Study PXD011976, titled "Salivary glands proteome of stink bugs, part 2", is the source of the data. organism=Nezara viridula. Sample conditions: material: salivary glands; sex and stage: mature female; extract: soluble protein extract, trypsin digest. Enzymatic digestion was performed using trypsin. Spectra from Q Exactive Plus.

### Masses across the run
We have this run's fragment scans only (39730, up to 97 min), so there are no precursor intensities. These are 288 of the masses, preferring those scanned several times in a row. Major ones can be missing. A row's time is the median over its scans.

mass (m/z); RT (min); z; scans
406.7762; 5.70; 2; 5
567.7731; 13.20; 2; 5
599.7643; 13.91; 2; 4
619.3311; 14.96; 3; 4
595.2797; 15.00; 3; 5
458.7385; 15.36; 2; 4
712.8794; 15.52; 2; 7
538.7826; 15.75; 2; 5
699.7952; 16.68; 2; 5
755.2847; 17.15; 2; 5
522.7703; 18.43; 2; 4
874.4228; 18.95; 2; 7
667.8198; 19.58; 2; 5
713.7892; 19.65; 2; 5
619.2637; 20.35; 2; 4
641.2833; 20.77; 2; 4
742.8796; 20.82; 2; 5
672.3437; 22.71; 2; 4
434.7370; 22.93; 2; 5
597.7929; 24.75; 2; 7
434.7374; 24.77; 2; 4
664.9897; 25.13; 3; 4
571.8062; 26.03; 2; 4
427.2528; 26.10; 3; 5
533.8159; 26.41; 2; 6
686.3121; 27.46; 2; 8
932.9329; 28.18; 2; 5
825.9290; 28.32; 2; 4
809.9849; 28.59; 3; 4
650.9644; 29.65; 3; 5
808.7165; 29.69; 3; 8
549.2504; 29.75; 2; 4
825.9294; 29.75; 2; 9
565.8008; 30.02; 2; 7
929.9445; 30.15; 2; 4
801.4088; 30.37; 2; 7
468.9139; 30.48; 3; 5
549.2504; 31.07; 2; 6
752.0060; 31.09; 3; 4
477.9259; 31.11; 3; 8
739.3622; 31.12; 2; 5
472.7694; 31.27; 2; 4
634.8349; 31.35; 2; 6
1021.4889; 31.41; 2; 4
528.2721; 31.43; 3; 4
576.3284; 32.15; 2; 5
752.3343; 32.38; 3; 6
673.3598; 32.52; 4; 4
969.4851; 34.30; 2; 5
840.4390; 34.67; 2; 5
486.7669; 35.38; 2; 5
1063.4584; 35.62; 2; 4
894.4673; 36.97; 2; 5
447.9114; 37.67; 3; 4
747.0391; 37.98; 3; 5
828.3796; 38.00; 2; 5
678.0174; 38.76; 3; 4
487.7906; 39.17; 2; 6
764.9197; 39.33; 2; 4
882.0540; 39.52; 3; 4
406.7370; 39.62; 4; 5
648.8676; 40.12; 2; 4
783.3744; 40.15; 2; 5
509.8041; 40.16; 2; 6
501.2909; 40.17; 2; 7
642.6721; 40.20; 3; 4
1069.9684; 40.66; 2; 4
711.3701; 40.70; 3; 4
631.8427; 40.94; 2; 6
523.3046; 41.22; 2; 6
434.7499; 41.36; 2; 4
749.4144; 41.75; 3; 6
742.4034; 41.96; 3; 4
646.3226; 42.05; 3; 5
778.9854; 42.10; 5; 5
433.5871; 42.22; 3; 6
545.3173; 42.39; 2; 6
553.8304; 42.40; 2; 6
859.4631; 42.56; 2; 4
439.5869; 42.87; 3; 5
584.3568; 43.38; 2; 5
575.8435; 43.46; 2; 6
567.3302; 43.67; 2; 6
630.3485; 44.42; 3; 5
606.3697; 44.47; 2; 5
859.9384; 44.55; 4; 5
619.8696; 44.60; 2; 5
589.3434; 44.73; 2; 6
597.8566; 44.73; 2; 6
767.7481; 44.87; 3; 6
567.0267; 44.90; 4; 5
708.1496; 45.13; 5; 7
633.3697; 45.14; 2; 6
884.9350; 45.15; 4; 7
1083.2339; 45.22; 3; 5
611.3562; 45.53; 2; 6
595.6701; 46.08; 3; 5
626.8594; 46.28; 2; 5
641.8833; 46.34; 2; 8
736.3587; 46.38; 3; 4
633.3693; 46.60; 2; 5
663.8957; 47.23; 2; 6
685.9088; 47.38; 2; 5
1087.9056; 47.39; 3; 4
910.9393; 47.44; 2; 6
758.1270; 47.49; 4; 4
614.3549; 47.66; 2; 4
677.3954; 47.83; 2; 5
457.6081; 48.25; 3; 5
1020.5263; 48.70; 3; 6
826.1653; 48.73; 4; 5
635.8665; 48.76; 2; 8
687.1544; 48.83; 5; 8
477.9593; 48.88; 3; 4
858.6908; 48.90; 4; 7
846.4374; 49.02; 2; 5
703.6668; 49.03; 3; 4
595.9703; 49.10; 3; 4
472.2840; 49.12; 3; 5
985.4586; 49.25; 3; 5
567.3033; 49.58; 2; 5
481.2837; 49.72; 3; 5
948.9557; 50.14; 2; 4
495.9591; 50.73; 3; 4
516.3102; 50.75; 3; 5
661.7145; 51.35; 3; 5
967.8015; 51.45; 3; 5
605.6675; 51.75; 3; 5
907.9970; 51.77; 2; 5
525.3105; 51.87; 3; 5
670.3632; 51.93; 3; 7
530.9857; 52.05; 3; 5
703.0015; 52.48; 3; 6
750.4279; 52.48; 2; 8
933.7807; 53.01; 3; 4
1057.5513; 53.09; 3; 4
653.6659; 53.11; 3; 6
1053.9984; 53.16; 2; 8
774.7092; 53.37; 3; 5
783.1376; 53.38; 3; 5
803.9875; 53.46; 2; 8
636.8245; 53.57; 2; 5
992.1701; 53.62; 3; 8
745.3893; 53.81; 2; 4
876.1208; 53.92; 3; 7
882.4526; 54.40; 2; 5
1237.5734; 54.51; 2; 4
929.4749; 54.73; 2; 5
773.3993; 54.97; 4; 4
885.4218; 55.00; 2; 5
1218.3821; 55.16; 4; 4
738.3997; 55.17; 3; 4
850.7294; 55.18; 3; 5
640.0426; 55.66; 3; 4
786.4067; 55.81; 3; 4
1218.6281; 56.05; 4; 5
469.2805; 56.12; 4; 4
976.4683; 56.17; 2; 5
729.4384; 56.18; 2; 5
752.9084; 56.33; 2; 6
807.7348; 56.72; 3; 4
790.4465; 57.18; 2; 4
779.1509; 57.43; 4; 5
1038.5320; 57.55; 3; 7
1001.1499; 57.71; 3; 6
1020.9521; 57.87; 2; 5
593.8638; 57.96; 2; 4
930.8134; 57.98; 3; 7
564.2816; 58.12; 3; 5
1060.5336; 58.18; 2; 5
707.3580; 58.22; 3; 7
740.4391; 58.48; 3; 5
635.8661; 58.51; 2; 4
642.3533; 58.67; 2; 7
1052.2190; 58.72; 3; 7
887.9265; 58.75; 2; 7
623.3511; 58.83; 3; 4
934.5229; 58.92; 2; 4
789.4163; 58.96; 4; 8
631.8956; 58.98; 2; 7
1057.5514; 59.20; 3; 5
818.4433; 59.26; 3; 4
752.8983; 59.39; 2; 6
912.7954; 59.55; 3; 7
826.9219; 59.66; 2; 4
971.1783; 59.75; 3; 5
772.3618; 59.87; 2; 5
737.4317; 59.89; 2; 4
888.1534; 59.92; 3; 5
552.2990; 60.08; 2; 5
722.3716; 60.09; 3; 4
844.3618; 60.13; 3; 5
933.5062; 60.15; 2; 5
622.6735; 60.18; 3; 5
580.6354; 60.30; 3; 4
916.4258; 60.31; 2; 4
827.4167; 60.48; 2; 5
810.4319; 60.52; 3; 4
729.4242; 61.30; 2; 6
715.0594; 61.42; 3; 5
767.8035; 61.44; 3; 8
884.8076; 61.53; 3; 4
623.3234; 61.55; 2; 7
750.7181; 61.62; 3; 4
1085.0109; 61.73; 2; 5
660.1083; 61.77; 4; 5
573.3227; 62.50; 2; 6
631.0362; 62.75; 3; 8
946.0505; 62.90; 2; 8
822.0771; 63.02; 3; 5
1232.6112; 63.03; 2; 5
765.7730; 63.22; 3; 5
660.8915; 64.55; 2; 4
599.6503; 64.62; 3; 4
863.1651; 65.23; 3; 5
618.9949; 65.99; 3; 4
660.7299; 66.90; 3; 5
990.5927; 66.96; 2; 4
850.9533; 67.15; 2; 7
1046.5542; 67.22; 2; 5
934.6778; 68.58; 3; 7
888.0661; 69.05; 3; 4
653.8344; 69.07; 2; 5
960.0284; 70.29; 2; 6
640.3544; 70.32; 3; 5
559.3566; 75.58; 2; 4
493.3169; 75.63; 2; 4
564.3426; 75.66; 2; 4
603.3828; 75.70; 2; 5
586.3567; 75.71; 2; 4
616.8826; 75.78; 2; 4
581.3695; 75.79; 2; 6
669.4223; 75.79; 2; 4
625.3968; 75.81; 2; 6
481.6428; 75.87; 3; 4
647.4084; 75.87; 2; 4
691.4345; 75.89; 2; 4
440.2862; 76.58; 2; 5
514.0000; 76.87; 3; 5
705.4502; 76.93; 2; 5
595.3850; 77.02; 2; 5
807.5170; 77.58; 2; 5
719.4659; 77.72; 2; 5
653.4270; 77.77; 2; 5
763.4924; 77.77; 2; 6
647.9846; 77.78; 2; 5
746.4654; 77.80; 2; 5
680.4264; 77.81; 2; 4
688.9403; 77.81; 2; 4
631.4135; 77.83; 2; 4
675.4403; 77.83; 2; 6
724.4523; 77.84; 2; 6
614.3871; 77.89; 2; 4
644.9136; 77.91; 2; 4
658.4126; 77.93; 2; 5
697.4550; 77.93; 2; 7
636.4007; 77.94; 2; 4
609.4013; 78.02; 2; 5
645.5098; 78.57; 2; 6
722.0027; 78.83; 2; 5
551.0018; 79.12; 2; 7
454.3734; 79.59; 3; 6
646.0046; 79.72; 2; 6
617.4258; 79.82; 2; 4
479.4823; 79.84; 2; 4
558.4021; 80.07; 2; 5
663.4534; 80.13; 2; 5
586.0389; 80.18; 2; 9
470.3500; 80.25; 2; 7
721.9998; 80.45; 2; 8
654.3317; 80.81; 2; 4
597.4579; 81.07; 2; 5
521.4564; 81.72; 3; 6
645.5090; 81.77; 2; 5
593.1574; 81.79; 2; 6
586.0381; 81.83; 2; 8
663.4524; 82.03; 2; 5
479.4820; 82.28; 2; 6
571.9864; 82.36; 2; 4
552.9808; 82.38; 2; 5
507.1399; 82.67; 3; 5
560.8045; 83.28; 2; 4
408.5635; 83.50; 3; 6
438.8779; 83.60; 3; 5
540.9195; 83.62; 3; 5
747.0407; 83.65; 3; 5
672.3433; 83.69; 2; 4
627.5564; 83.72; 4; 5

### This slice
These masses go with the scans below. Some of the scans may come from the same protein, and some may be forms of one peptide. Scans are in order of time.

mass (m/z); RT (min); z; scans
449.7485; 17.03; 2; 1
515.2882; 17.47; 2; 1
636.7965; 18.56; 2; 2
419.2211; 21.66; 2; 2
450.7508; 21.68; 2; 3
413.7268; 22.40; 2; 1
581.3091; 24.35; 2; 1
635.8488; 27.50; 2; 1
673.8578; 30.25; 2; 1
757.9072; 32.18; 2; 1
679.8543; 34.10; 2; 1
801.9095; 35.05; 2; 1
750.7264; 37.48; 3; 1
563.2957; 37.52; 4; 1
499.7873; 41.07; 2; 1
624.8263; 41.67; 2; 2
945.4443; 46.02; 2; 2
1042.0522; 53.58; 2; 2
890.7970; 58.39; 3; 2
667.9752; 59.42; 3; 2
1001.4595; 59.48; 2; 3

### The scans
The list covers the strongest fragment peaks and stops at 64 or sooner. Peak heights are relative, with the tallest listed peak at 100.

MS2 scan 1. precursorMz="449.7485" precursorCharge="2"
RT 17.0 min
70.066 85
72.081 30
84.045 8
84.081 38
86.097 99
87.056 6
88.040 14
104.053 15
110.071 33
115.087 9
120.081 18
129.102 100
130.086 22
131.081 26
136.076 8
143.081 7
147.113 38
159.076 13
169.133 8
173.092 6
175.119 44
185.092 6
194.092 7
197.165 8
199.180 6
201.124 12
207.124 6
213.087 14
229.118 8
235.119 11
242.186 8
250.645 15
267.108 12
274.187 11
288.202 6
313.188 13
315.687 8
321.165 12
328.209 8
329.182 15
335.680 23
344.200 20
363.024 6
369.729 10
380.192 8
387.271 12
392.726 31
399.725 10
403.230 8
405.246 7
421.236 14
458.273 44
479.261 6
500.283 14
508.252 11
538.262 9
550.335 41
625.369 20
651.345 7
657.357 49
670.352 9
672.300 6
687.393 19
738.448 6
Peak assignments:
- y1, 175.119
- y2, 288.202
- y3, 387.271
- y4, 550.335
- y5, 687.393
- y5(2+), 344.200
- y6(2+), 392.726
- y7(2+), 421.236
- b3-H2O, 194.092
- a2, 87.056
- imm. P, 70.066
- imm. V, 72.081
- imm. L/I, 86.097
- imm. H, 110.071
- imm. Y, 136.076
Shortlist:
#1 GGPHYVLR: 0.99

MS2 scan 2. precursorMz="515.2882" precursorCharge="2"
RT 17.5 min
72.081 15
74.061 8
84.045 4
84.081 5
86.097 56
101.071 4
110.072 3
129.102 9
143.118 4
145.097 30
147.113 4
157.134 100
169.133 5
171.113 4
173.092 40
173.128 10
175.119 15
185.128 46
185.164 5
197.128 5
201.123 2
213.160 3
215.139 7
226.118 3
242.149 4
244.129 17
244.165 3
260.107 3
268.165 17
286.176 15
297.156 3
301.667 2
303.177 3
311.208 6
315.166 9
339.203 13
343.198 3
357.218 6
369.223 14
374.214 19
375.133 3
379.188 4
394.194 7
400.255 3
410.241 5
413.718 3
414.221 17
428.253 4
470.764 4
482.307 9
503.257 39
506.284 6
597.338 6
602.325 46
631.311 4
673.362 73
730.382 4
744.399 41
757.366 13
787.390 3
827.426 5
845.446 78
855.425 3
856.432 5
Peak assignments:
- y1, 175.119
- y2, 303.177
- y3, 374.214
- y4, 503.257
- y5, 602.325
- y5(2+), 301.667
- y6, 673.362
- y7, 744.399
- y8, 845.446
- b2, 185.128
- b3, 286.176
- b5, 428.253
- y8-H2O(2+), 414.221
- y9-H2O(2+), 470.764
- b3-H2O, 268.165
- b4-H2O, 339.203
- b5-H2O, 410.241
- a2, 157.134
- a5, 400.255
- prec-H2O(2+), 506.284
- internal AV-CO, 143.118
- internal AV, 171.113
- internal IT-H2O, 197.128
- internal IT, 215.139
- internal TAA-H2O, 226.118
- internal AAV, 242.149
- internal TAA, 244.129
- internal TAAV, 343.198
- imm. V, 72.081
- imm. T, 74.061
- imm. E-H2O, 84.045
- imm. L/I, 86.097
- imm. Q, 101.071
Shortlist:
#1 AITAAVEAQR: 0.99
Likely interfering peptide: TAVC[Carbamidomethyl]DIPPR (2+), giving b2 173.092, y3 369.223, y4 482.307, y5 597.338, y6 757.366, y7 856.432

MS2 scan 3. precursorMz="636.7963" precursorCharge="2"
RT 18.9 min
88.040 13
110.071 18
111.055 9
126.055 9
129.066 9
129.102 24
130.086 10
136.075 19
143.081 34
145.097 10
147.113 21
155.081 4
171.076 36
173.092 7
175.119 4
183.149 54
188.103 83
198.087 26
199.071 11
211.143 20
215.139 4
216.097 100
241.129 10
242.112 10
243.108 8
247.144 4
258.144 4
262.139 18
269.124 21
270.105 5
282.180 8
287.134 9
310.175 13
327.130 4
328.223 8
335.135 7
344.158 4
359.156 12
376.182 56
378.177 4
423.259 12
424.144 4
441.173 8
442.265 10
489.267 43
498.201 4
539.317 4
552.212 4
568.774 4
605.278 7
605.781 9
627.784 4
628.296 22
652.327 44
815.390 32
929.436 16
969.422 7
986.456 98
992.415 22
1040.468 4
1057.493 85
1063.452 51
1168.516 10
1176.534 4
Peak assignments:
- y1, 147.113
- y2, 262.139
- y3, 376.182
- y4, 489.267
- y5, 652.327
- y6, 815.390
- y7, 929.436
- y8, 986.456
- y9, 1057.493
- b2, 216.097
- b3, 287.134
- b4, 344.158
- y1-H2O, 129.102
- y1-NH3, 130.086
- y3-NH3, 359.156
- y8-NH3, 969.422
- y9-NH3, 1040.468
- b2-H2O, 198.087
- b2-NH3, 199.071
- b3-H2O, 269.124
- b3-NH3, 270.105
- b4-NH3, 327.130
- b5-NH3, 441.173
- a2, 188.103
- prec-H2O(2+), 627.784
- internal AG, 129.066
- internal TA-CO, 145.097
- internal TA-H2O, 155.081
- internal TA, 173.092
- internal AGN, 243.108
- internal GNY, 335.135
- internal GNYY, 498.201
- imm. D, 88.040
- imm. Y, 136.075
Shortlist:
#1 NTAGNYYINDK: 0.99

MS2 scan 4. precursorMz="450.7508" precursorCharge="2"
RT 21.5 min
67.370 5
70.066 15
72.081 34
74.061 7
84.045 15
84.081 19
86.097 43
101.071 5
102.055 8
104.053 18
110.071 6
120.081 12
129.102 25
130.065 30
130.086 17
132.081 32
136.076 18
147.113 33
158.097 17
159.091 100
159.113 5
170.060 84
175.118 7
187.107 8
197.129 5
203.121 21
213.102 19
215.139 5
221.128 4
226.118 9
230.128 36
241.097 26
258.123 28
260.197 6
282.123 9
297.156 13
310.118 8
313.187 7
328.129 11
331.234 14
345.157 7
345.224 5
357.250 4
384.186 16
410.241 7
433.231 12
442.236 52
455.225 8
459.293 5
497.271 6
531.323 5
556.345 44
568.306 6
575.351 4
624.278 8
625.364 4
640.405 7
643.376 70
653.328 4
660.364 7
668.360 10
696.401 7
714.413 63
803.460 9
Peak assignments:
- y1, 147.113
- y2, 260.197
- y3, 331.234
- y4, 459.293
- y5, 556.345
- y6, 643.376
- y7, 714.413
- b2, 258.123
- b3, 345.157
- y1-H2O, 129.102
- y1-NH3, 130.086
- y6-H2O, 625.364
- y6-H2O(2+), 313.187
- y7-H2O, 696.401
- b6-NH3, 624.278
- a2, 230.128
- prec-NH3(2+), 442.236
- internal PQ, 226.118
- internal PQA, 297.156
- internal ASPQ, 384.186
- internal PQAI, 410.241
- imm. P, 70.066
- imm. Q-NH3, 84.045
- imm. K-NH3, 84.081
- imm. L/I, 86.097
- imm. Q, 101.071
- imm. W, 159.091
Shortlist:
#1 WASPQAIK: 0.99

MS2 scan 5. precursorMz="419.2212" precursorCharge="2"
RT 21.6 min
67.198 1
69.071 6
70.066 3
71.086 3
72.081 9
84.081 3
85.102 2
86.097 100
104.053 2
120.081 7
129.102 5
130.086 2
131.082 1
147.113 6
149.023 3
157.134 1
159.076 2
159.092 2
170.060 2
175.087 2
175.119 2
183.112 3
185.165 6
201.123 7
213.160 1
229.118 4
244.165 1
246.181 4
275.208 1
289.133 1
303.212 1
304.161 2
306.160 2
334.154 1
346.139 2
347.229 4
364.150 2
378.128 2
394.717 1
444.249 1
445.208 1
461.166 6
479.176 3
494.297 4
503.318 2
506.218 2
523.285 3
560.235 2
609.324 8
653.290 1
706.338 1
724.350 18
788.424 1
Peak assignments:
- y1, 147.113
- y2, 246.181
- y3, 347.229
- y4, 494.297
- y5, 609.324
- y6, 724.350
- b2, 229.118
- y1-H2O, 129.102
- y1-NH3, 130.086
- y6-H2O, 706.338
- a2, 201.123
- internal DFT-H2O, 346.139
- internal DFT, 364.150
- internal DDF, 378.128
- internal DDFT, 479.176
- imm. V, 72.081
- imm. K-NH3, 84.081
- imm. L/I, 86.097
- imm. F, 120.081
Shortlist:
#1 IDDFTVK: 0.99

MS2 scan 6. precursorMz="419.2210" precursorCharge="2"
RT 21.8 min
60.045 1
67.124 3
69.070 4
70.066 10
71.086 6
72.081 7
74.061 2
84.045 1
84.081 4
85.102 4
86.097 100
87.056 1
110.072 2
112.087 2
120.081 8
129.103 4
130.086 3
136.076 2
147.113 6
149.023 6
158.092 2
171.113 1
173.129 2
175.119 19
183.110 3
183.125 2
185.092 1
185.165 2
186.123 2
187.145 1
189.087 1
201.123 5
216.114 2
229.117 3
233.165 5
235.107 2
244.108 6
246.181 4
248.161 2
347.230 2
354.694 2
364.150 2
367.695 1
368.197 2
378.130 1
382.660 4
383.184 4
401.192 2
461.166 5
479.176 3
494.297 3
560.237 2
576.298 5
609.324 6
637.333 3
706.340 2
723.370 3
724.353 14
Same precursor as scan 5 and at about the same time. Recurring here: scan 5's b2, y1, y2, y3, y4, y5 and y6.
Peak assignments:
- y1, 147.113
- y2, 246.181
- y3, 347.230
- y4, 494.297
- y5, 609.324
- y6, 724.353
- b2, 229.117
- y1-H2O, 129.103
- y1-NH3, 130.086
- y6-H2O, 706.340
- a2, 201.123
- internal DFT, 364.150
- internal DDF, 378.130
- internal DDFT, 479.176
- imm. V, 72.081
- imm. T, 74.061
- imm. K-NH3, 84.081
- imm. L/I, 86.097
- imm. F, 120.081
Shortlist:
#1 IDDFTVK: 0.99

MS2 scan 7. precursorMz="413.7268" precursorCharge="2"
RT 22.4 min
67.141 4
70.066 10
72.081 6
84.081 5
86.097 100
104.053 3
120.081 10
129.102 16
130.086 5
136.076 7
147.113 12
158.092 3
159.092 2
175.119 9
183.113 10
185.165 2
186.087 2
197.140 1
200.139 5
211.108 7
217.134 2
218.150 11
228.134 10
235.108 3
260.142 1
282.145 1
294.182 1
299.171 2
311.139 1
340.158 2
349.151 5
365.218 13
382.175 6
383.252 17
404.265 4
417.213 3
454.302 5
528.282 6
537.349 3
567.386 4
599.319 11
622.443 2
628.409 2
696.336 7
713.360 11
Peak assignments:
- y1, 147.113
- y2, 218.150
- y3, 365.218
- y4, 528.282
- y5, 599.319
- y6, 713.360
- b2, 228.134
- b3, 299.171
- y1-H2O, 129.102
- y1-NH3, 130.086
- y6-NH3, 696.336
- b2-NH3, 211.108
- b3-NH3, 282.145
- a2, 200.139
- internal NA-CO, 158.092
- internal NA, 186.087
- internal AY, 235.108
- internal YF, 311.139
- internal NAY, 349.151
- internal AYF, 382.175
- imm. K-NH3, 84.081
- imm. L/I, 86.097
- imm. F, 120.081
- imm. Y, 136.076
Shortlist:
#1 LNAYFAK: 0.99

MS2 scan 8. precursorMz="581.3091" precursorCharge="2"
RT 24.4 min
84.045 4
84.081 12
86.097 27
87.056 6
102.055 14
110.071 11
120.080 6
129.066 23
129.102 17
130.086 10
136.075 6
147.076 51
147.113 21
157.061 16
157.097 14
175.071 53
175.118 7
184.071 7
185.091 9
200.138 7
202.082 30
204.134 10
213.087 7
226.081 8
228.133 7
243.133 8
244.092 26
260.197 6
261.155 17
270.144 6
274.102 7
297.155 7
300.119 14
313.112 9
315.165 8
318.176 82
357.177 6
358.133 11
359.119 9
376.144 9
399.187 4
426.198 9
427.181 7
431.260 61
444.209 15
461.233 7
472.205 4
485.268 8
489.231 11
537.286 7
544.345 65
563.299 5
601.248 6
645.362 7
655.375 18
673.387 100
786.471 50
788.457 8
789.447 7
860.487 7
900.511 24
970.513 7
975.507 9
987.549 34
Peak assignments:
- y1, 147.113
- y2, 204.134
- y3, 261.155
- y4, 318.176
- y5, 431.260
- y6, 544.345
- y7, 673.387
- y8, 786.471
- y9, 900.511
- y10, 987.549
- b2, 175.071
- b4, 376.144
- b5, 489.231
- y1-H2O, 129.102
- y1-NH3, 130.086
- y7-H2O, 655.375
- y10-NH3, 970.513
- y10-H2O(2+), 485.268
- b2-H2O, 157.061
- b3-H2O, 244.092
- b4-H2O, 358.133
- b4-NH3, 359.119
- b5-NH3, 472.205
- b6-NH3, 601.248
- a2, 147.076
- a5, 461.233
- internal SN-H2O, 184.071
- internal NL-CO, 200.138
- internal SN, 202.082
- internal NL, 228.133
- internal LE, 243.133
- internal SNL-H2O, 297.155
- internal SNL, 315.165
- internal NLE, 357.177
- internal SNLE, 444.209
- imm. E-H2O, 84.045
- imm. K-NH3, 84.081
- imm. L/I, 86.097
- imm. N, 87.056
- imm. E, 102.055
Shortlist:
#1 SSSNLEIIGGGK: 0.99

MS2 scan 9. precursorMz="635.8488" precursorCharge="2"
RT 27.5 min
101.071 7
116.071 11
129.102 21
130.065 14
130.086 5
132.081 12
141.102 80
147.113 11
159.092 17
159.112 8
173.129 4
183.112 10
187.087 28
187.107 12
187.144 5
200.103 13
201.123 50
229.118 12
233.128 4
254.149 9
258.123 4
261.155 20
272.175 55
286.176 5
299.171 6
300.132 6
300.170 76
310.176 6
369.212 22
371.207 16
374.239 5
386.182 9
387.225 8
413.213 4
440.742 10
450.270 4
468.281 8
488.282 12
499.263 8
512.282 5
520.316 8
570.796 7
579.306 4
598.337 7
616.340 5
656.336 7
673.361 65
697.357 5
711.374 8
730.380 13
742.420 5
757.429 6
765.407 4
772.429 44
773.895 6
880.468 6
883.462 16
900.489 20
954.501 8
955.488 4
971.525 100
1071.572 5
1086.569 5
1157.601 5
Peak assignments:
- y1, 147.113
- y2, 261.155
- y3, 374.239
- y4, 488.282
- y5, 616.340
- y6, 673.361
- y7, 772.429
- y8, 900.489
- y9, 971.525
- y10, 1157.601
- y10(2+), 579.306
- b2, 300.170
- b3, 371.207
- b4, 499.263
- b5, 598.337
- y1-H2O, 129.102
- y1-NH3, 130.086
- y6-NH3, 656.336
- y8-NH3, 883.462
- y9-NH3, 954.501
- y10-NH3(2+), 570.796
- b7-H2O, 765.407
- a2, 272.175
- internal AQ, 200.103
- internal WA, 258.123
- internal AQV, 299.171
- internal GQN, 300.132
- internal WAQ, 386.182
- internal QVGQ, 413.213
- imm. Q, 101.071
- imm. W, 159.092
Shortlist:
#1 LWAQVGQNINK: 0.99

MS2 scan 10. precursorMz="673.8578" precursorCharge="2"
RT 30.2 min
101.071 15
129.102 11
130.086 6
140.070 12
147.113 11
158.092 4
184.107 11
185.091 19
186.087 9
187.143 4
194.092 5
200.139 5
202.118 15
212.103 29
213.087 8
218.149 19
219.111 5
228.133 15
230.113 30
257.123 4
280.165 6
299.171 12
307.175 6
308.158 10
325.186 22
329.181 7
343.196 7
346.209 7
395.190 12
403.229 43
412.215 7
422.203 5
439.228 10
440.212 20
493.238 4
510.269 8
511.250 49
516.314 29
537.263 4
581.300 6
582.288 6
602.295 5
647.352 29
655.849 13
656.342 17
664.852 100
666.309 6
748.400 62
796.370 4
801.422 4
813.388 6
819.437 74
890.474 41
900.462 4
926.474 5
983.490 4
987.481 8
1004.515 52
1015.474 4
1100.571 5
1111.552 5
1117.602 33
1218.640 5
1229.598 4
Peak assignments:
- y1, 147.113
- y2, 218.149
- y3, 346.209
- y4, 403.229
- y5, 516.314
- y6, 647.352
- y7, 748.400
- y8, 819.437
- y9, 890.474
- y10, 1004.515
- y11, 1117.602
- y12, 1218.640
- b2, 230.113
- b3, 343.196
- y1-H2O, 129.102
- y1-NH3, 130.086
- y2-H2O, 200.139
- y3-NH3, 329.181
- y8-H2O, 801.422
- y10-NH3, 987.481
- y11-NH3, 1100.571
- b2-H2O, 212.103
- b2-NH3, 213.087
- b3-H2O, 325.186
- b4-H2O, 439.228
- b4-NH3, 440.212
- b5-H2O, 510.269
- b5-NH3, 511.250
- b6-H2O, 581.300
- b6-NH3, 582.288
- b8-H2O, 813.388
- b9-H2O, 926.474
- b10-H2O, 983.490
- b11-H2O, 1111.552
- a1, 101.071
- a2, 202.118
- prec-H2O(2+), 664.852
- internal NA-CO, 158.092
- internal NA, 186.087
- internal LN, 228.133
- internal NAA, 257.123
- internal LNA, 299.171
Shortlist:
#1 QTLNAATMLGQAK: 0.99

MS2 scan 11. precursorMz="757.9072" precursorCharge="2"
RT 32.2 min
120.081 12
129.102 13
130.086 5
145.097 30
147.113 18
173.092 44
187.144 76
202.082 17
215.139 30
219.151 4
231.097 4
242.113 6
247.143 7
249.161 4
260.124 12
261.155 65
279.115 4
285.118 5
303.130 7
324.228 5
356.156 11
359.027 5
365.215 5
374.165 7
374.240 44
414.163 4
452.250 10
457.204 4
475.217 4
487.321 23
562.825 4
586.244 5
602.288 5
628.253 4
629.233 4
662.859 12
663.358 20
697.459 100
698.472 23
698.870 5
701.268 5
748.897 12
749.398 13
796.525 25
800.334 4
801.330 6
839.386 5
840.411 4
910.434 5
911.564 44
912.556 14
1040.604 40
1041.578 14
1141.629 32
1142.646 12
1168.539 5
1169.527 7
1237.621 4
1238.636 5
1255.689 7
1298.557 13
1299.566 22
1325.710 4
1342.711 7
Peak assignments:
- y1, 147.113
- y3, 261.155
- y4, 374.240
- y5, 487.321
- y7, 697.459
- y8, 796.525
- y9, 911.564
- y10, 1040.604
- y11, 1141.629
- y12, 1255.689
- y13, 1342.711
- b2, 173.092
- b3, 260.124
- b4, 374.165
- b5, 475.217
- y1-H2O, 129.102
- y1-NH3, 130.086
- y13-NH3, 1325.710
- y13-H2O(2+), 662.859
- y13-NH3(2+), 663.358
- y14-NH3(2+), 698.870
- b3-H2O, 242.113
- b4-H2O, 356.156
- b5-H2O, 457.204
- b6-H2O, 586.244
- b7-H2O, 701.268
- b8-H2O, 800.334
- b8-NH3, 801.330
- b12-NH3, 1237.621
- a2, 145.097
- prec-H2O(2+), 748.897
- prec-NH3(2+), 749.398
- internal SN, 202.082
- internal TE, 231.097
- internal SNT-H2O, 285.118
- internal SNT, 303.130
- internal PII, 324.228
Shortlist:
#1 TASNTEDVPIIIGGK: 0.99

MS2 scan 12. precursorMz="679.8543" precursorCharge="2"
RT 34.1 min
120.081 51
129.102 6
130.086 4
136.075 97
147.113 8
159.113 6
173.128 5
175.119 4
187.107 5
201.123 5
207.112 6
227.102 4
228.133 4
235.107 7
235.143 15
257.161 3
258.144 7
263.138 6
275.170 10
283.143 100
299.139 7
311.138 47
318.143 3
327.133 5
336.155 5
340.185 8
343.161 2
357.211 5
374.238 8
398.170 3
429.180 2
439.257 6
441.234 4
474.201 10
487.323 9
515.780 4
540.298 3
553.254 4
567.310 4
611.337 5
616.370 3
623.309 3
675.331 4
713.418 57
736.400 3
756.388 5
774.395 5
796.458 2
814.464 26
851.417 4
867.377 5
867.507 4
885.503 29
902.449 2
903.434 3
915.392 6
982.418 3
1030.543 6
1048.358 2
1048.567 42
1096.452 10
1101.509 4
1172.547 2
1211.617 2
Peak assignments:
- y1, 147.113
- y2, 275.170
- y3, 374.238
- y4, 487.323
- y5, 616.370
- y6, 713.418
- y6(2+), 357.211
- y7, 814.464
- y8, 885.503
- y9, 1048.567
- y10, 1211.617
- b2, 311.138
- b3, 474.201
- y1-H2O, 129.102
- y1-NH3, 130.086
- y2-H2O, 257.161
- y2-NH3, 258.144
- y7-H2O, 796.458
- y9-H2O, 1030.543
- y9-H2O(2+), 515.780
- a2, 283.143
- internal YA-CO, 207.112
- internal PE, 227.102
- internal VQ, 228.133
- internal YA, 235.107
- internal YY-CO, 299.139
- internal YAT-H2O, 318.143
- internal YY, 327.133
- internal YAT, 336.155
- internal PEL, 340.185
- internal YYA, 398.170
- internal PELV, 439.257
- internal TPEL, 441.234
- internal PELVQ, 567.310
- imm. F, 120.081
- imm. Y, 136.075
Shortlist:
#1 FYYATPELVQK: 0.99

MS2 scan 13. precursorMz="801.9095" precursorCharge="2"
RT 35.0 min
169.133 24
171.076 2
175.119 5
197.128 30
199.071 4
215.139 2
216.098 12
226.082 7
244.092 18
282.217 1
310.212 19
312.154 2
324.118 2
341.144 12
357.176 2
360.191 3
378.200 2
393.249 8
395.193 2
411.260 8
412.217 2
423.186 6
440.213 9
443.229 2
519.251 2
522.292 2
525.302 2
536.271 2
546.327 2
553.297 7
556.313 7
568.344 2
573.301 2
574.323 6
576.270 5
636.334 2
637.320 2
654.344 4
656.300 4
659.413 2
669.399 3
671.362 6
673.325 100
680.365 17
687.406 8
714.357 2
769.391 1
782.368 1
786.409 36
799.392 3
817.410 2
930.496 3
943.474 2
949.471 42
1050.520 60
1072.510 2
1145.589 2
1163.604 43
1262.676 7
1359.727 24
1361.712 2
Peak assignments:
- y1, 175.119
- y4, 519.251
- y5, 576.270
- y6, 673.325
- y7, 786.409
- y8, 949.471
- y9, 1050.520
- y10, 1163.604
- y11, 1262.676
- y12, 1359.727
- y12(2+), 680.365
- b2, 244.092
- b3, 341.144
- b4, 440.213
- b5, 553.297
- b6, 654.344
- b7, 817.410
- b8, 930.496
- y6-NH3, 656.300
- y10-H2O, 1145.589
- y10-H2O(2+), 573.301
- y12-H2O(2+), 671.362
- b2-H2O, 226.082
- b3-NH3, 324.118
- b4-NH3, 423.186
- b5-NH3, 536.271
- b6-H2O, 636.334
- b6-NH3, 637.320
- b7-H2O, 799.392
- a2, 216.098
- a4, 412.217
- a5, 525.302
- internal PV-CO, 169.133
- internal PV, 197.128
- internal LT, 215.139
- internal PVL, 310.212
- internal LTY-H2O, 360.191
- internal LTY, 378.200
- internal PVLT, 411.260
- internal PVLTY, 574.323
- internal PVLTYL, 687.406
Shortlist:
#1 NEPVLTYLPGSQER: 0.99

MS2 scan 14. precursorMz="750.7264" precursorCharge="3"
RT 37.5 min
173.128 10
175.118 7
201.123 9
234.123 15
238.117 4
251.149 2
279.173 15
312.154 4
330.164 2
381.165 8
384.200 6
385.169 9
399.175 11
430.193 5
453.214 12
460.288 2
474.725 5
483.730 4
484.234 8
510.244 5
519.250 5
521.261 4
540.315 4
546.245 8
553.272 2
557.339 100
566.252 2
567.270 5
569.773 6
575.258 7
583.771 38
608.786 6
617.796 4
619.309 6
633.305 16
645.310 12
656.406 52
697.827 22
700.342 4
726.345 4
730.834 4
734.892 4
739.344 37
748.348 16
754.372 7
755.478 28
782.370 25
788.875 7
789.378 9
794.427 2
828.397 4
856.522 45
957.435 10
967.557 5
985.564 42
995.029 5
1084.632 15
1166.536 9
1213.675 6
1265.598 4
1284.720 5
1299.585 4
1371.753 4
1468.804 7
Peak assignments:
- y1, 175.118
- y4, 460.288
- y5, 557.339
- y5(2+), 279.173
- y6, 656.406
- y7, 755.478
- y8, 856.522
- y9, 985.564
- y10, 1084.632
- y11, 1213.675
- y12, 1284.720
- y13, 1371.753
- y14, 1468.804
- y14(2+), 734.892
- y18(2+), 995.029
- b3, 399.175
- b4, 546.245
- b5, 645.310
- b6, 782.370
- b8(2+), 483.730
- b9(2+), 519.250
- b10, 1166.536
- b10(2+), 583.771
- b11, 1265.598
- b11(2+), 633.305
- b12(2+), 697.827
- b13(2+), 748.348
- y5-NH3, 540.315
- y9-H2O, 967.557
- y15-H2O(2+), 794.427
- b3-H2O, 381.165
- b8-H2O(2+), 474.725
- b9-H2O(2+), 510.244
- b10-NH3(2+), 575.258
- b13-H2O(2+), 739.344
- b14-H2O(2+), 788.875
- b14-NH3(2+), 789.378
- a2, 234.123
- a6, 754.372
- internal VET-H2O, 312.154
- internal VET, 330.164
- internal HFV, 384.200
- internal PSAE, 385.169
- internal HFVH, 521.261
Shortlist:
#1 NFHFVHPSAEVETVVPATIR: 0.99
Likely interfering peptide: SLNDIEQFYNTR (2+), giving b2 201.123, b4 430.193, y4 553.272, y5 700.342, y6 828.397, y7 957.435, y10 1299.585

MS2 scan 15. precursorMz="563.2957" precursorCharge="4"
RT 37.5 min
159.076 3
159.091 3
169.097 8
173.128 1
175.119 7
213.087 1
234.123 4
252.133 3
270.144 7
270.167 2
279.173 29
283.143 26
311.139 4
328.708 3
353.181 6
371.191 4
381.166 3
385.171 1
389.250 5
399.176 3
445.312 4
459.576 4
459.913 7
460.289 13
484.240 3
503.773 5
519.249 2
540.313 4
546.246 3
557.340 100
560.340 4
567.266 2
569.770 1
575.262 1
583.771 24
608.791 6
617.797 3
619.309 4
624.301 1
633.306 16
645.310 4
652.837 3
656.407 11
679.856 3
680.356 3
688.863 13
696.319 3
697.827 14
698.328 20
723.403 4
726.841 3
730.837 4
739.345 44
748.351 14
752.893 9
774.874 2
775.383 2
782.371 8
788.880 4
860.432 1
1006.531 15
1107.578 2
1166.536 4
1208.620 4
Same neutral mass as scan 14, at another charge and at about the same time. The peaks in common include scan 14's b11(2+), b12(2+), b13(2+), y1, y4, y5, y5(2+) and y6.
Peak assignments:
- y1, 175.119
- y3, 389.250
- y4, 460.289
- y5, 557.340
- y5(2+), 279.173
- y6, 656.407
- y6(2+), 328.708
- b3, 399.176
- b4, 546.246
- b5, 645.310
- b6, 782.371
- b9(2+), 519.249
- b10, 1166.536
- b10(2+), 583.771
- b11(2+), 633.306
- b12(2+), 697.827
- b13(2+), 748.351
- y5-NH3, 540.313
- y5-H2O(2+), 270.167
- b3-H2O, 381.166
- b10-NH3(2+), 575.262
- b11-H2O(2+), 624.301
- b13-H2O(2+), 739.345
- b14-H2O(2+), 788.880
- a2, 234.123
- internal SA, 159.076
- internal PA, 169.097
- internal PAT-H2O, 252.133
- internal PAT, 270.144
- internal PSAE, 385.171
- internal PSAEV, 484.240
- b12(2+) iso1, 698.328
Shortlist:
#1 NFHFVHPSAEVETVVPATIR: 0.99

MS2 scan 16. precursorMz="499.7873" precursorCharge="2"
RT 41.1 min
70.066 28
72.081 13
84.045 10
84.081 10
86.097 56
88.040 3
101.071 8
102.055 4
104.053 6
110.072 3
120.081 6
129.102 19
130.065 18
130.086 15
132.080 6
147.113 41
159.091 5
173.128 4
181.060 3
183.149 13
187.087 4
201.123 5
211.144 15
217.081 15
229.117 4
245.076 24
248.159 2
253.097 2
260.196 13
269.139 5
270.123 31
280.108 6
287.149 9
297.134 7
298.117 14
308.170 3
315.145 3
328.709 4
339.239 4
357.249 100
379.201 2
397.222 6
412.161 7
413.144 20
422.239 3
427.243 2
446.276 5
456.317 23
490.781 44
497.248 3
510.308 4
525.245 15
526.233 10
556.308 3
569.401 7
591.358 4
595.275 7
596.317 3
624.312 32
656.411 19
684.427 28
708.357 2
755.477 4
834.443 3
Peak assignments:
- y1, 147.113
- y2, 260.196
- y3, 357.249
- y4, 456.317
- y5, 569.401
- y6, 684.427
- b2, 315.145
- y1-H2O, 129.102
- y1-NH3, 130.086
- y3-H2O, 339.239
- y7-NH3(2+), 427.243
- b2-H2O, 297.134
- b2-NH3, 298.117
- b3-H2O, 412.161
- b3-NH3, 413.144
- b4-H2O, 525.245
- b4-NH3, 526.233
- b5-H2O, 624.312
- b7-H2O, 834.443
- a1, 101.071
- a2, 287.149
- prec-H2O(2+), 490.781
- internal PL-CO, 183.149
- internal DL-CO, 201.123
- internal PL, 211.144
- internal DL, 229.117
- imm. P, 70.066
- imm. V, 72.081
- imm. Q-NH3, 84.045
- imm. K-NH3, 84.081
- imm. L/I, 86.097
- imm. D, 88.040
- imm. W, 159.091
Shortlist:
#1 QWDLVPLK: 0.99

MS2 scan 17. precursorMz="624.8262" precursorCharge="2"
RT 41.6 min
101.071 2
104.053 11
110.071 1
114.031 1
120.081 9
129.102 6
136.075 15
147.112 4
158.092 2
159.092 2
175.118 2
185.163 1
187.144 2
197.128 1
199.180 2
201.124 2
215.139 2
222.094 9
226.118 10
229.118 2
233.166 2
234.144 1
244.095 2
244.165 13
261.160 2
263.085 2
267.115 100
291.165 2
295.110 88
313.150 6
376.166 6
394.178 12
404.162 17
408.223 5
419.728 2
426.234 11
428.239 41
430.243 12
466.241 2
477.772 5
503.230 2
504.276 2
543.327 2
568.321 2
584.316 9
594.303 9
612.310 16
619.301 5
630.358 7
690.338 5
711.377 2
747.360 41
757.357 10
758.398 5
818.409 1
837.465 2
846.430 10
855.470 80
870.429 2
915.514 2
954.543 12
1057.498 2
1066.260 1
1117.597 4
Peak assignments:
- y1, 147.112
- y2, 244.165
- y3, 430.243
- y4, 543.327
- y5, 630.358
- y7, 855.470
- y7(2+), 428.239
- y8, 954.543
- y8(2+), 477.772
- y9, 1117.597
- b2, 295.110
- b3, 394.178
- y1-H2O, 129.102
- y7-H2O, 837.465
- y7-NH3(2+), 419.728
- b3-H2O, 376.166
- a2, 267.115
- internal VP, 197.128
- internal SL, 201.124
- internal PQ, 226.118
- internal PQS, 313.150
- internal PQSL, 426.234
- internal PQSLW, 612.310
- imm. Q, 101.071
- imm. M, 104.053
- imm. Y, 136.075
- imm. W, 159.092
Shortlist:
#1 MYVPQSLWPK: 0.99

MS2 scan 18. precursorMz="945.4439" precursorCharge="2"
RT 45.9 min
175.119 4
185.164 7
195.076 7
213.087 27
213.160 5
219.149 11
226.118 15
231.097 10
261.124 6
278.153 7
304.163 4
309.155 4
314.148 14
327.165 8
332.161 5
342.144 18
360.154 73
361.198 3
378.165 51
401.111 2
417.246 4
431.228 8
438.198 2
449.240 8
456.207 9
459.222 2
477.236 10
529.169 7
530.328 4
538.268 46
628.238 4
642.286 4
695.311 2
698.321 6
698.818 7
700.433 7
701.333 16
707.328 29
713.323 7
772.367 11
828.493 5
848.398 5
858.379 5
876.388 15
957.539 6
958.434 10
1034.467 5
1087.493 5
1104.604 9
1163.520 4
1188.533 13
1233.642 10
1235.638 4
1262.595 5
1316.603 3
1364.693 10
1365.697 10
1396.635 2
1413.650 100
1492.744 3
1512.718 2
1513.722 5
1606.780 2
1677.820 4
Peak assignments:
- y2, 278.153
- y4, 538.268
- y5, 701.333
- y6, 772.367
- y8, 1087.493
- y9, 1188.533
- y10, 1316.603
- y11, 1413.650
- y11(2+), 707.328
- y12, 1512.718
- b2, 231.097
- b3, 378.165
- b4, 477.236
- y2-NH3, 261.124
- y11-NH3, 1396.635
- y11-H2O(2+), 698.321
- y11-NH3(2+), 698.818
- b2-H2O, 213.087
- b3-H2O, 360.154
- b4-H2O, 459.222
- a4, 449.240
- internal PQ, 226.118
- internal PQT-H2O, 309.155
- internal PQT, 327.165
- internal AYP, 332.161
- internal PQTE, 456.207
- internal PQTEW, 642.286
- internal PQTEWA, 713.323
Shortlist:
#1 ETFVPQTEWAYPYMK: 0.99

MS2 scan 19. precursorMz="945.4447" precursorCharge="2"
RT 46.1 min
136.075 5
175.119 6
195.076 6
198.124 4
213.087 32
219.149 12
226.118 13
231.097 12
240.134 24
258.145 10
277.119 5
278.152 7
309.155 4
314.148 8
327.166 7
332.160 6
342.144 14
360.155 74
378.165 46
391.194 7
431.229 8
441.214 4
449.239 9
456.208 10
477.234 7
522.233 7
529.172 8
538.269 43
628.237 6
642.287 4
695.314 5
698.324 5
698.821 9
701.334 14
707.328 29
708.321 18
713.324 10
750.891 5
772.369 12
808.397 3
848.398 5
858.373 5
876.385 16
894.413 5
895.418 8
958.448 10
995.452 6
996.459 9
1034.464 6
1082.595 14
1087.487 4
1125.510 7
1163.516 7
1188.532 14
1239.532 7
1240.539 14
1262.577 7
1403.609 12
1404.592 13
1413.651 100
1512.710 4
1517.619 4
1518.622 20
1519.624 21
The same precursor as scan 18 and at about the same time. Shared peaks include scan 18's y4, y5, y6, y8, y9, y11, y11(2+) and y12.
Peak assignments:
- y2, 278.152
- y3, 441.214
- y4, 538.269
- y5, 701.334
- y6, 772.369
- y7, 958.448
- y8, 1087.487
- y9, 1188.532
- y11, 1413.651
- y11(2+), 707.328
- y12, 1512.710
- b2, 231.097
- b3, 378.165
- b4, 477.234
- y11-H2O(2+), 698.324
- y11-NH3(2+), 698.821
- b2-H2O, 213.087
- b3-H2O, 360.155
- a4, 449.239
- internal PQ-CO, 198.124
- internal PQ, 226.118
- internal PQT-H2O, 309.155
- internal PQT, 327.166
- internal AYP, 332.160
- internal PQTE, 456.208
- internal PQTEW, 642.287
- internal PQTEWA, 713.324
- imm. Y, 136.075
Shortlist:
#1 ETFVPQTEWAYPYMK: 0.99
Likely interfering peptide: GSLLDYDETSVWMSER (2+), giving y1 175.119, b3 258.145, y3 391.194, y4 522.233, y7 894.413, y10 1239.532, y12 1517.619

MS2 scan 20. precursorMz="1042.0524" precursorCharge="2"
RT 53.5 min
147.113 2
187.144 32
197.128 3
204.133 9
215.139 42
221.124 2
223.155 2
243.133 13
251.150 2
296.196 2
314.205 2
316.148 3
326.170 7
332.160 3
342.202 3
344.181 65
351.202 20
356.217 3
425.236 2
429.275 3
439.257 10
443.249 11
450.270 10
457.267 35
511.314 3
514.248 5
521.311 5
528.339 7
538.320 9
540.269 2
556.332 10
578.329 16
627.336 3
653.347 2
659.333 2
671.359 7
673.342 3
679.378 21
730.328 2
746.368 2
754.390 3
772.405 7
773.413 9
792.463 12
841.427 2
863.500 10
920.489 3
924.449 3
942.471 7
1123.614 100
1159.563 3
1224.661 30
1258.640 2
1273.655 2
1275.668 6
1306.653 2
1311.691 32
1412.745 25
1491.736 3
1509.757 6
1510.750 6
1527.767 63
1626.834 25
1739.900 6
Peak assignments:
- y1, 147.113
- y2, 204.133
- y3, 351.202
- y4, 450.270
- y5, 521.311
- y6, 578.329
- y7, 679.378
- y8, 792.463
- y9, 863.500
- y11, 1123.614
- y12, 1224.661
- y13, 1311.691
- y14, 1412.745
- y15, 1527.767
- y16, 1626.834
- y17, 1739.900
- b2, 215.139
- b3, 344.181
- b4, 457.267
- b5, 556.332
- b6, 671.359
- b7, 772.405
- y15-H2O, 1509.757
- y15-NH3, 1510.750
- b2-H2O, 197.128
- b3-H2O, 326.170
- b4-H2O, 439.257
- b5-H2O, 538.320
- b6-H2O, 653.347
- b7-H2O, 754.390
- b8-H2O, 841.427
- b9-H2O, 942.471
- a2, 187.144
- a5, 528.339
- internal LE, 243.133
- internal VDT, 316.148
- internal PYA, 332.160
- internal ELV, 342.202
- internal LEL, 356.217
Shortlist:
#1 TLELVDTSTPYALTGAVFGK: 0.99

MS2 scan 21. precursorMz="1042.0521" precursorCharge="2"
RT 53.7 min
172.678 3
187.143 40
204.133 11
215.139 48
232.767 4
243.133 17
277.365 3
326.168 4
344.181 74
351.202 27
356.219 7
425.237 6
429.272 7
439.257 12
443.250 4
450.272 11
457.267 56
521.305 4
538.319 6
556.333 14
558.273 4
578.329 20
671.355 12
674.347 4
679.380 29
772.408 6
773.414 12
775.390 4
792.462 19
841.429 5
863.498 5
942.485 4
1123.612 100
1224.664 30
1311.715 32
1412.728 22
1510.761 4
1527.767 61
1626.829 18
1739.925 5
Same precursor as scan 20 and at about the same time. Recurring here: scan 20's y8, y9, y11, y12, y14, y15, y16 and y17.
Peak assignments:
- y2, 204.133
- y3, 351.202
- y4, 450.272
- y5, 521.305
- y6, 578.329
- y7, 679.380
- y8, 792.462
- y9, 863.498
- y11, 1123.612
- y12, 1224.664
- y14, 1412.728
- y15, 1527.767
- y16, 1626.829
- y17, 1739.925
- b2, 215.139
- b3, 344.181
- b4, 457.267
- b5, 556.333
- b6, 671.355
- b7, 772.408
- y15-NH3, 1510.761
- b3-H2O, 326.168
- b4-H2O, 439.257
- b5-H2O, 538.319
- b8-H2O, 841.429
- b9-H2O, 942.485
- a2, 187.143
- a4, 429.272
- internal LE, 243.133
- internal LEL, 356.219
Shortlist:
#1 TLELVDTSTPYALTGAVFGK: 0.99

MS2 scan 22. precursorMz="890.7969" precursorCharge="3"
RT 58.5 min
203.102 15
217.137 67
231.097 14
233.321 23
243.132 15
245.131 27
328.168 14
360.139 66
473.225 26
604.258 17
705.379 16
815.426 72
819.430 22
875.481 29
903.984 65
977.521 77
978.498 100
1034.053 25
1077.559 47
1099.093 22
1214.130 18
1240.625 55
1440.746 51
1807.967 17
Peak assignments:
- y7, 815.426
- y8, 978.498
- y9, 1077.559
- y10, 1240.625
- y12, 1440.746
- y15(2+), 875.481
- y16(2+), 903.984
- y17(2+), 977.521
- y18(2+), 1034.053
- b2, 245.131
- b5, 604.258
- b3-H2O, 328.168
- a2, 217.137
- internal TE-CO, 203.102
- internal TE, 231.097
- internal EI, 243.132
- internal TEE, 360.139
- internal TEEI, 473.225
Shortlist:
#1 LMTEEIFGPVLSIYVYPDKDVNK: 0.90

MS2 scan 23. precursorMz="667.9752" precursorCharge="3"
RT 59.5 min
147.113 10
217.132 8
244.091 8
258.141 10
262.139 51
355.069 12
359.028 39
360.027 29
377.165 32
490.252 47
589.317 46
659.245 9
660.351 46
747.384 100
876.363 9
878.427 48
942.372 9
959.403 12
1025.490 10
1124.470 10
Peak assignments:
- y1, 147.113
- y2, 262.139
- y3, 377.165
- y4, 490.252
- y5, 589.317
- y6, 660.351
- y7, 747.384
- y8, 878.427
- y9, 1025.490
- b8, 876.363
- b10, 1124.470
- b9-H2O, 959.403
- internal NE, 244.091
Shortlist:
#1 VGDVNEFDTFMSAVIDDK: 0.99

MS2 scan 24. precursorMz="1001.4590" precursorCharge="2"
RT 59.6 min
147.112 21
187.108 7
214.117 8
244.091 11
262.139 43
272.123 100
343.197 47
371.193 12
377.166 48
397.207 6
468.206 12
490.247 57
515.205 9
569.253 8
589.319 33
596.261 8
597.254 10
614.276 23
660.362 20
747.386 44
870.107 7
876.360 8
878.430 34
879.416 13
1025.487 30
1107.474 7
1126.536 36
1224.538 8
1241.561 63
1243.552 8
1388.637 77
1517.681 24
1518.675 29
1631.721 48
The same neutral mass as scan 23, in a different charge state and at about the same time. Recurring here: scan 23's y2, y3, y4, y5, y6, y7, y8 and y9.
Peak assignments:
- y1, 147.112
- y2, 262.139
- y3, 377.166
- y4, 490.247
- y5, 589.319
- y6, 660.362
- y7, 747.386
- y8, 878.430
- y9, 1025.487
- y10, 1126.536
- y11, 1241.561
- y12, 1388.637
- y13, 1517.681
- y14, 1631.721
- b3, 272.123
- b4, 371.193
- b6, 614.276
- b8, 876.360
- y11-NH3, 1224.538
- b5-NH3, 468.206
- b6-H2O, 596.261
- b6-NH3, 597.254
- b10-NH3, 1107.474
- a4, 343.197
- internal VN, 214.117
- internal NE, 244.091
- y13 iso1, 1518.675
Shortlist:
#1 VGDVNEFDTFMSAVIDDK: 0.99

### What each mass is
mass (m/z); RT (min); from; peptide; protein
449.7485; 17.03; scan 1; GGPHYVLR; Multifunctional fusion protein (A0A9P0HP40)
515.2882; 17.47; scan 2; AITAAVEAQR; Multifunctional fusion protein (A0A9P0HP40)
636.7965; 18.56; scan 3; NTAGNYYINDK; Multifunctional fusion protein (A0A9P0HP40)
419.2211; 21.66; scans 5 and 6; IDDFTVK; Multifunctional fusion protein (A0A9P0HP40)
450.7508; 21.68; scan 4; WASPQAIK; Multifunctional fusion protein (A0A9P0HP40)
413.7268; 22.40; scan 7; LNAYFAK; Multifunctional fusion protein (A0A9P0HP40)
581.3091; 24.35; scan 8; SSSNLEIIGGGK; Multifunctional fusion protein (A0A9P0HP40)
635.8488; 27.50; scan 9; LWAQVGQNINK; Multifunctional fusion protein (A0A9P0HP40)
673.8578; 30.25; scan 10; QTLNAATMLGQAK; Multifunctional fusion protein (A0A9P0HP40)
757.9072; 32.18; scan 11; TASNTEDVPIIIGGK; Multifunctional fusion protein (A0A9P0HP40)
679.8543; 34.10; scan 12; FYYATPELVQK; Multifunctional fusion protein (A0A9P0HP40)
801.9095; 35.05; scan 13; NEPVLTYLPGSQER; Multifunctional fusion protein (A0A9P0HP40)
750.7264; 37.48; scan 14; NFHFVHPSAEVETVVPATIR; Multifunctional fusion protein (A0A9P0HP40)
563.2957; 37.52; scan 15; NFHFVHPSAEVETVVPATIR; Multifunctional fusion protein (A0A9P0HP40)
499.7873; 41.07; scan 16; QWDLVPLK; Multifunctional fusion protein (A0A9P0HP40)
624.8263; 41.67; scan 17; MYVPQSLWPK; Multifunctional fusion protein (A0A9P0HP40)
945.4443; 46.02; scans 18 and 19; ETFVPQTEWAYPYMK; Multifunctional fusion protein (A0A9P0HP40)
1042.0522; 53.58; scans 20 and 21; TLELVDTSTPYALTGAVFGK; Multifunctional fusion protein (A0A9P0HP40)
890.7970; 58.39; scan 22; LMTEEIFGPVLSIYVYPDKDVNK; Multifunctional fusion protein (A0A9P0HP40)
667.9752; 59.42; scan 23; VGDVNEFDTFMSAVIDDK; Multifunctional fusion protein (A0A9P0HP40)
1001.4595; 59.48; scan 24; VGDVNEFDTFMSAVIDDK; Multifunctional fusion protein (A0A9P0HP40)

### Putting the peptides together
- Scans 1, 2, 3, 4, 5, 6, 7, 8, 9, 10, 11, 12, 13, 14, 15, 16, 17, 18, 19, 20, 21, 22, 23 and 24: 19 peptides of Multifunctional fusion protein (NEZAVI_LOCUS13741, A0A9P0HP40). These scans cover residues 30-50, 60-74, 97-125, 144-156, 175-181, 299-309, 324-343, 359-368, 382-399, 413-424, 447-489, 503-513 and 537-567 of its 585 residues.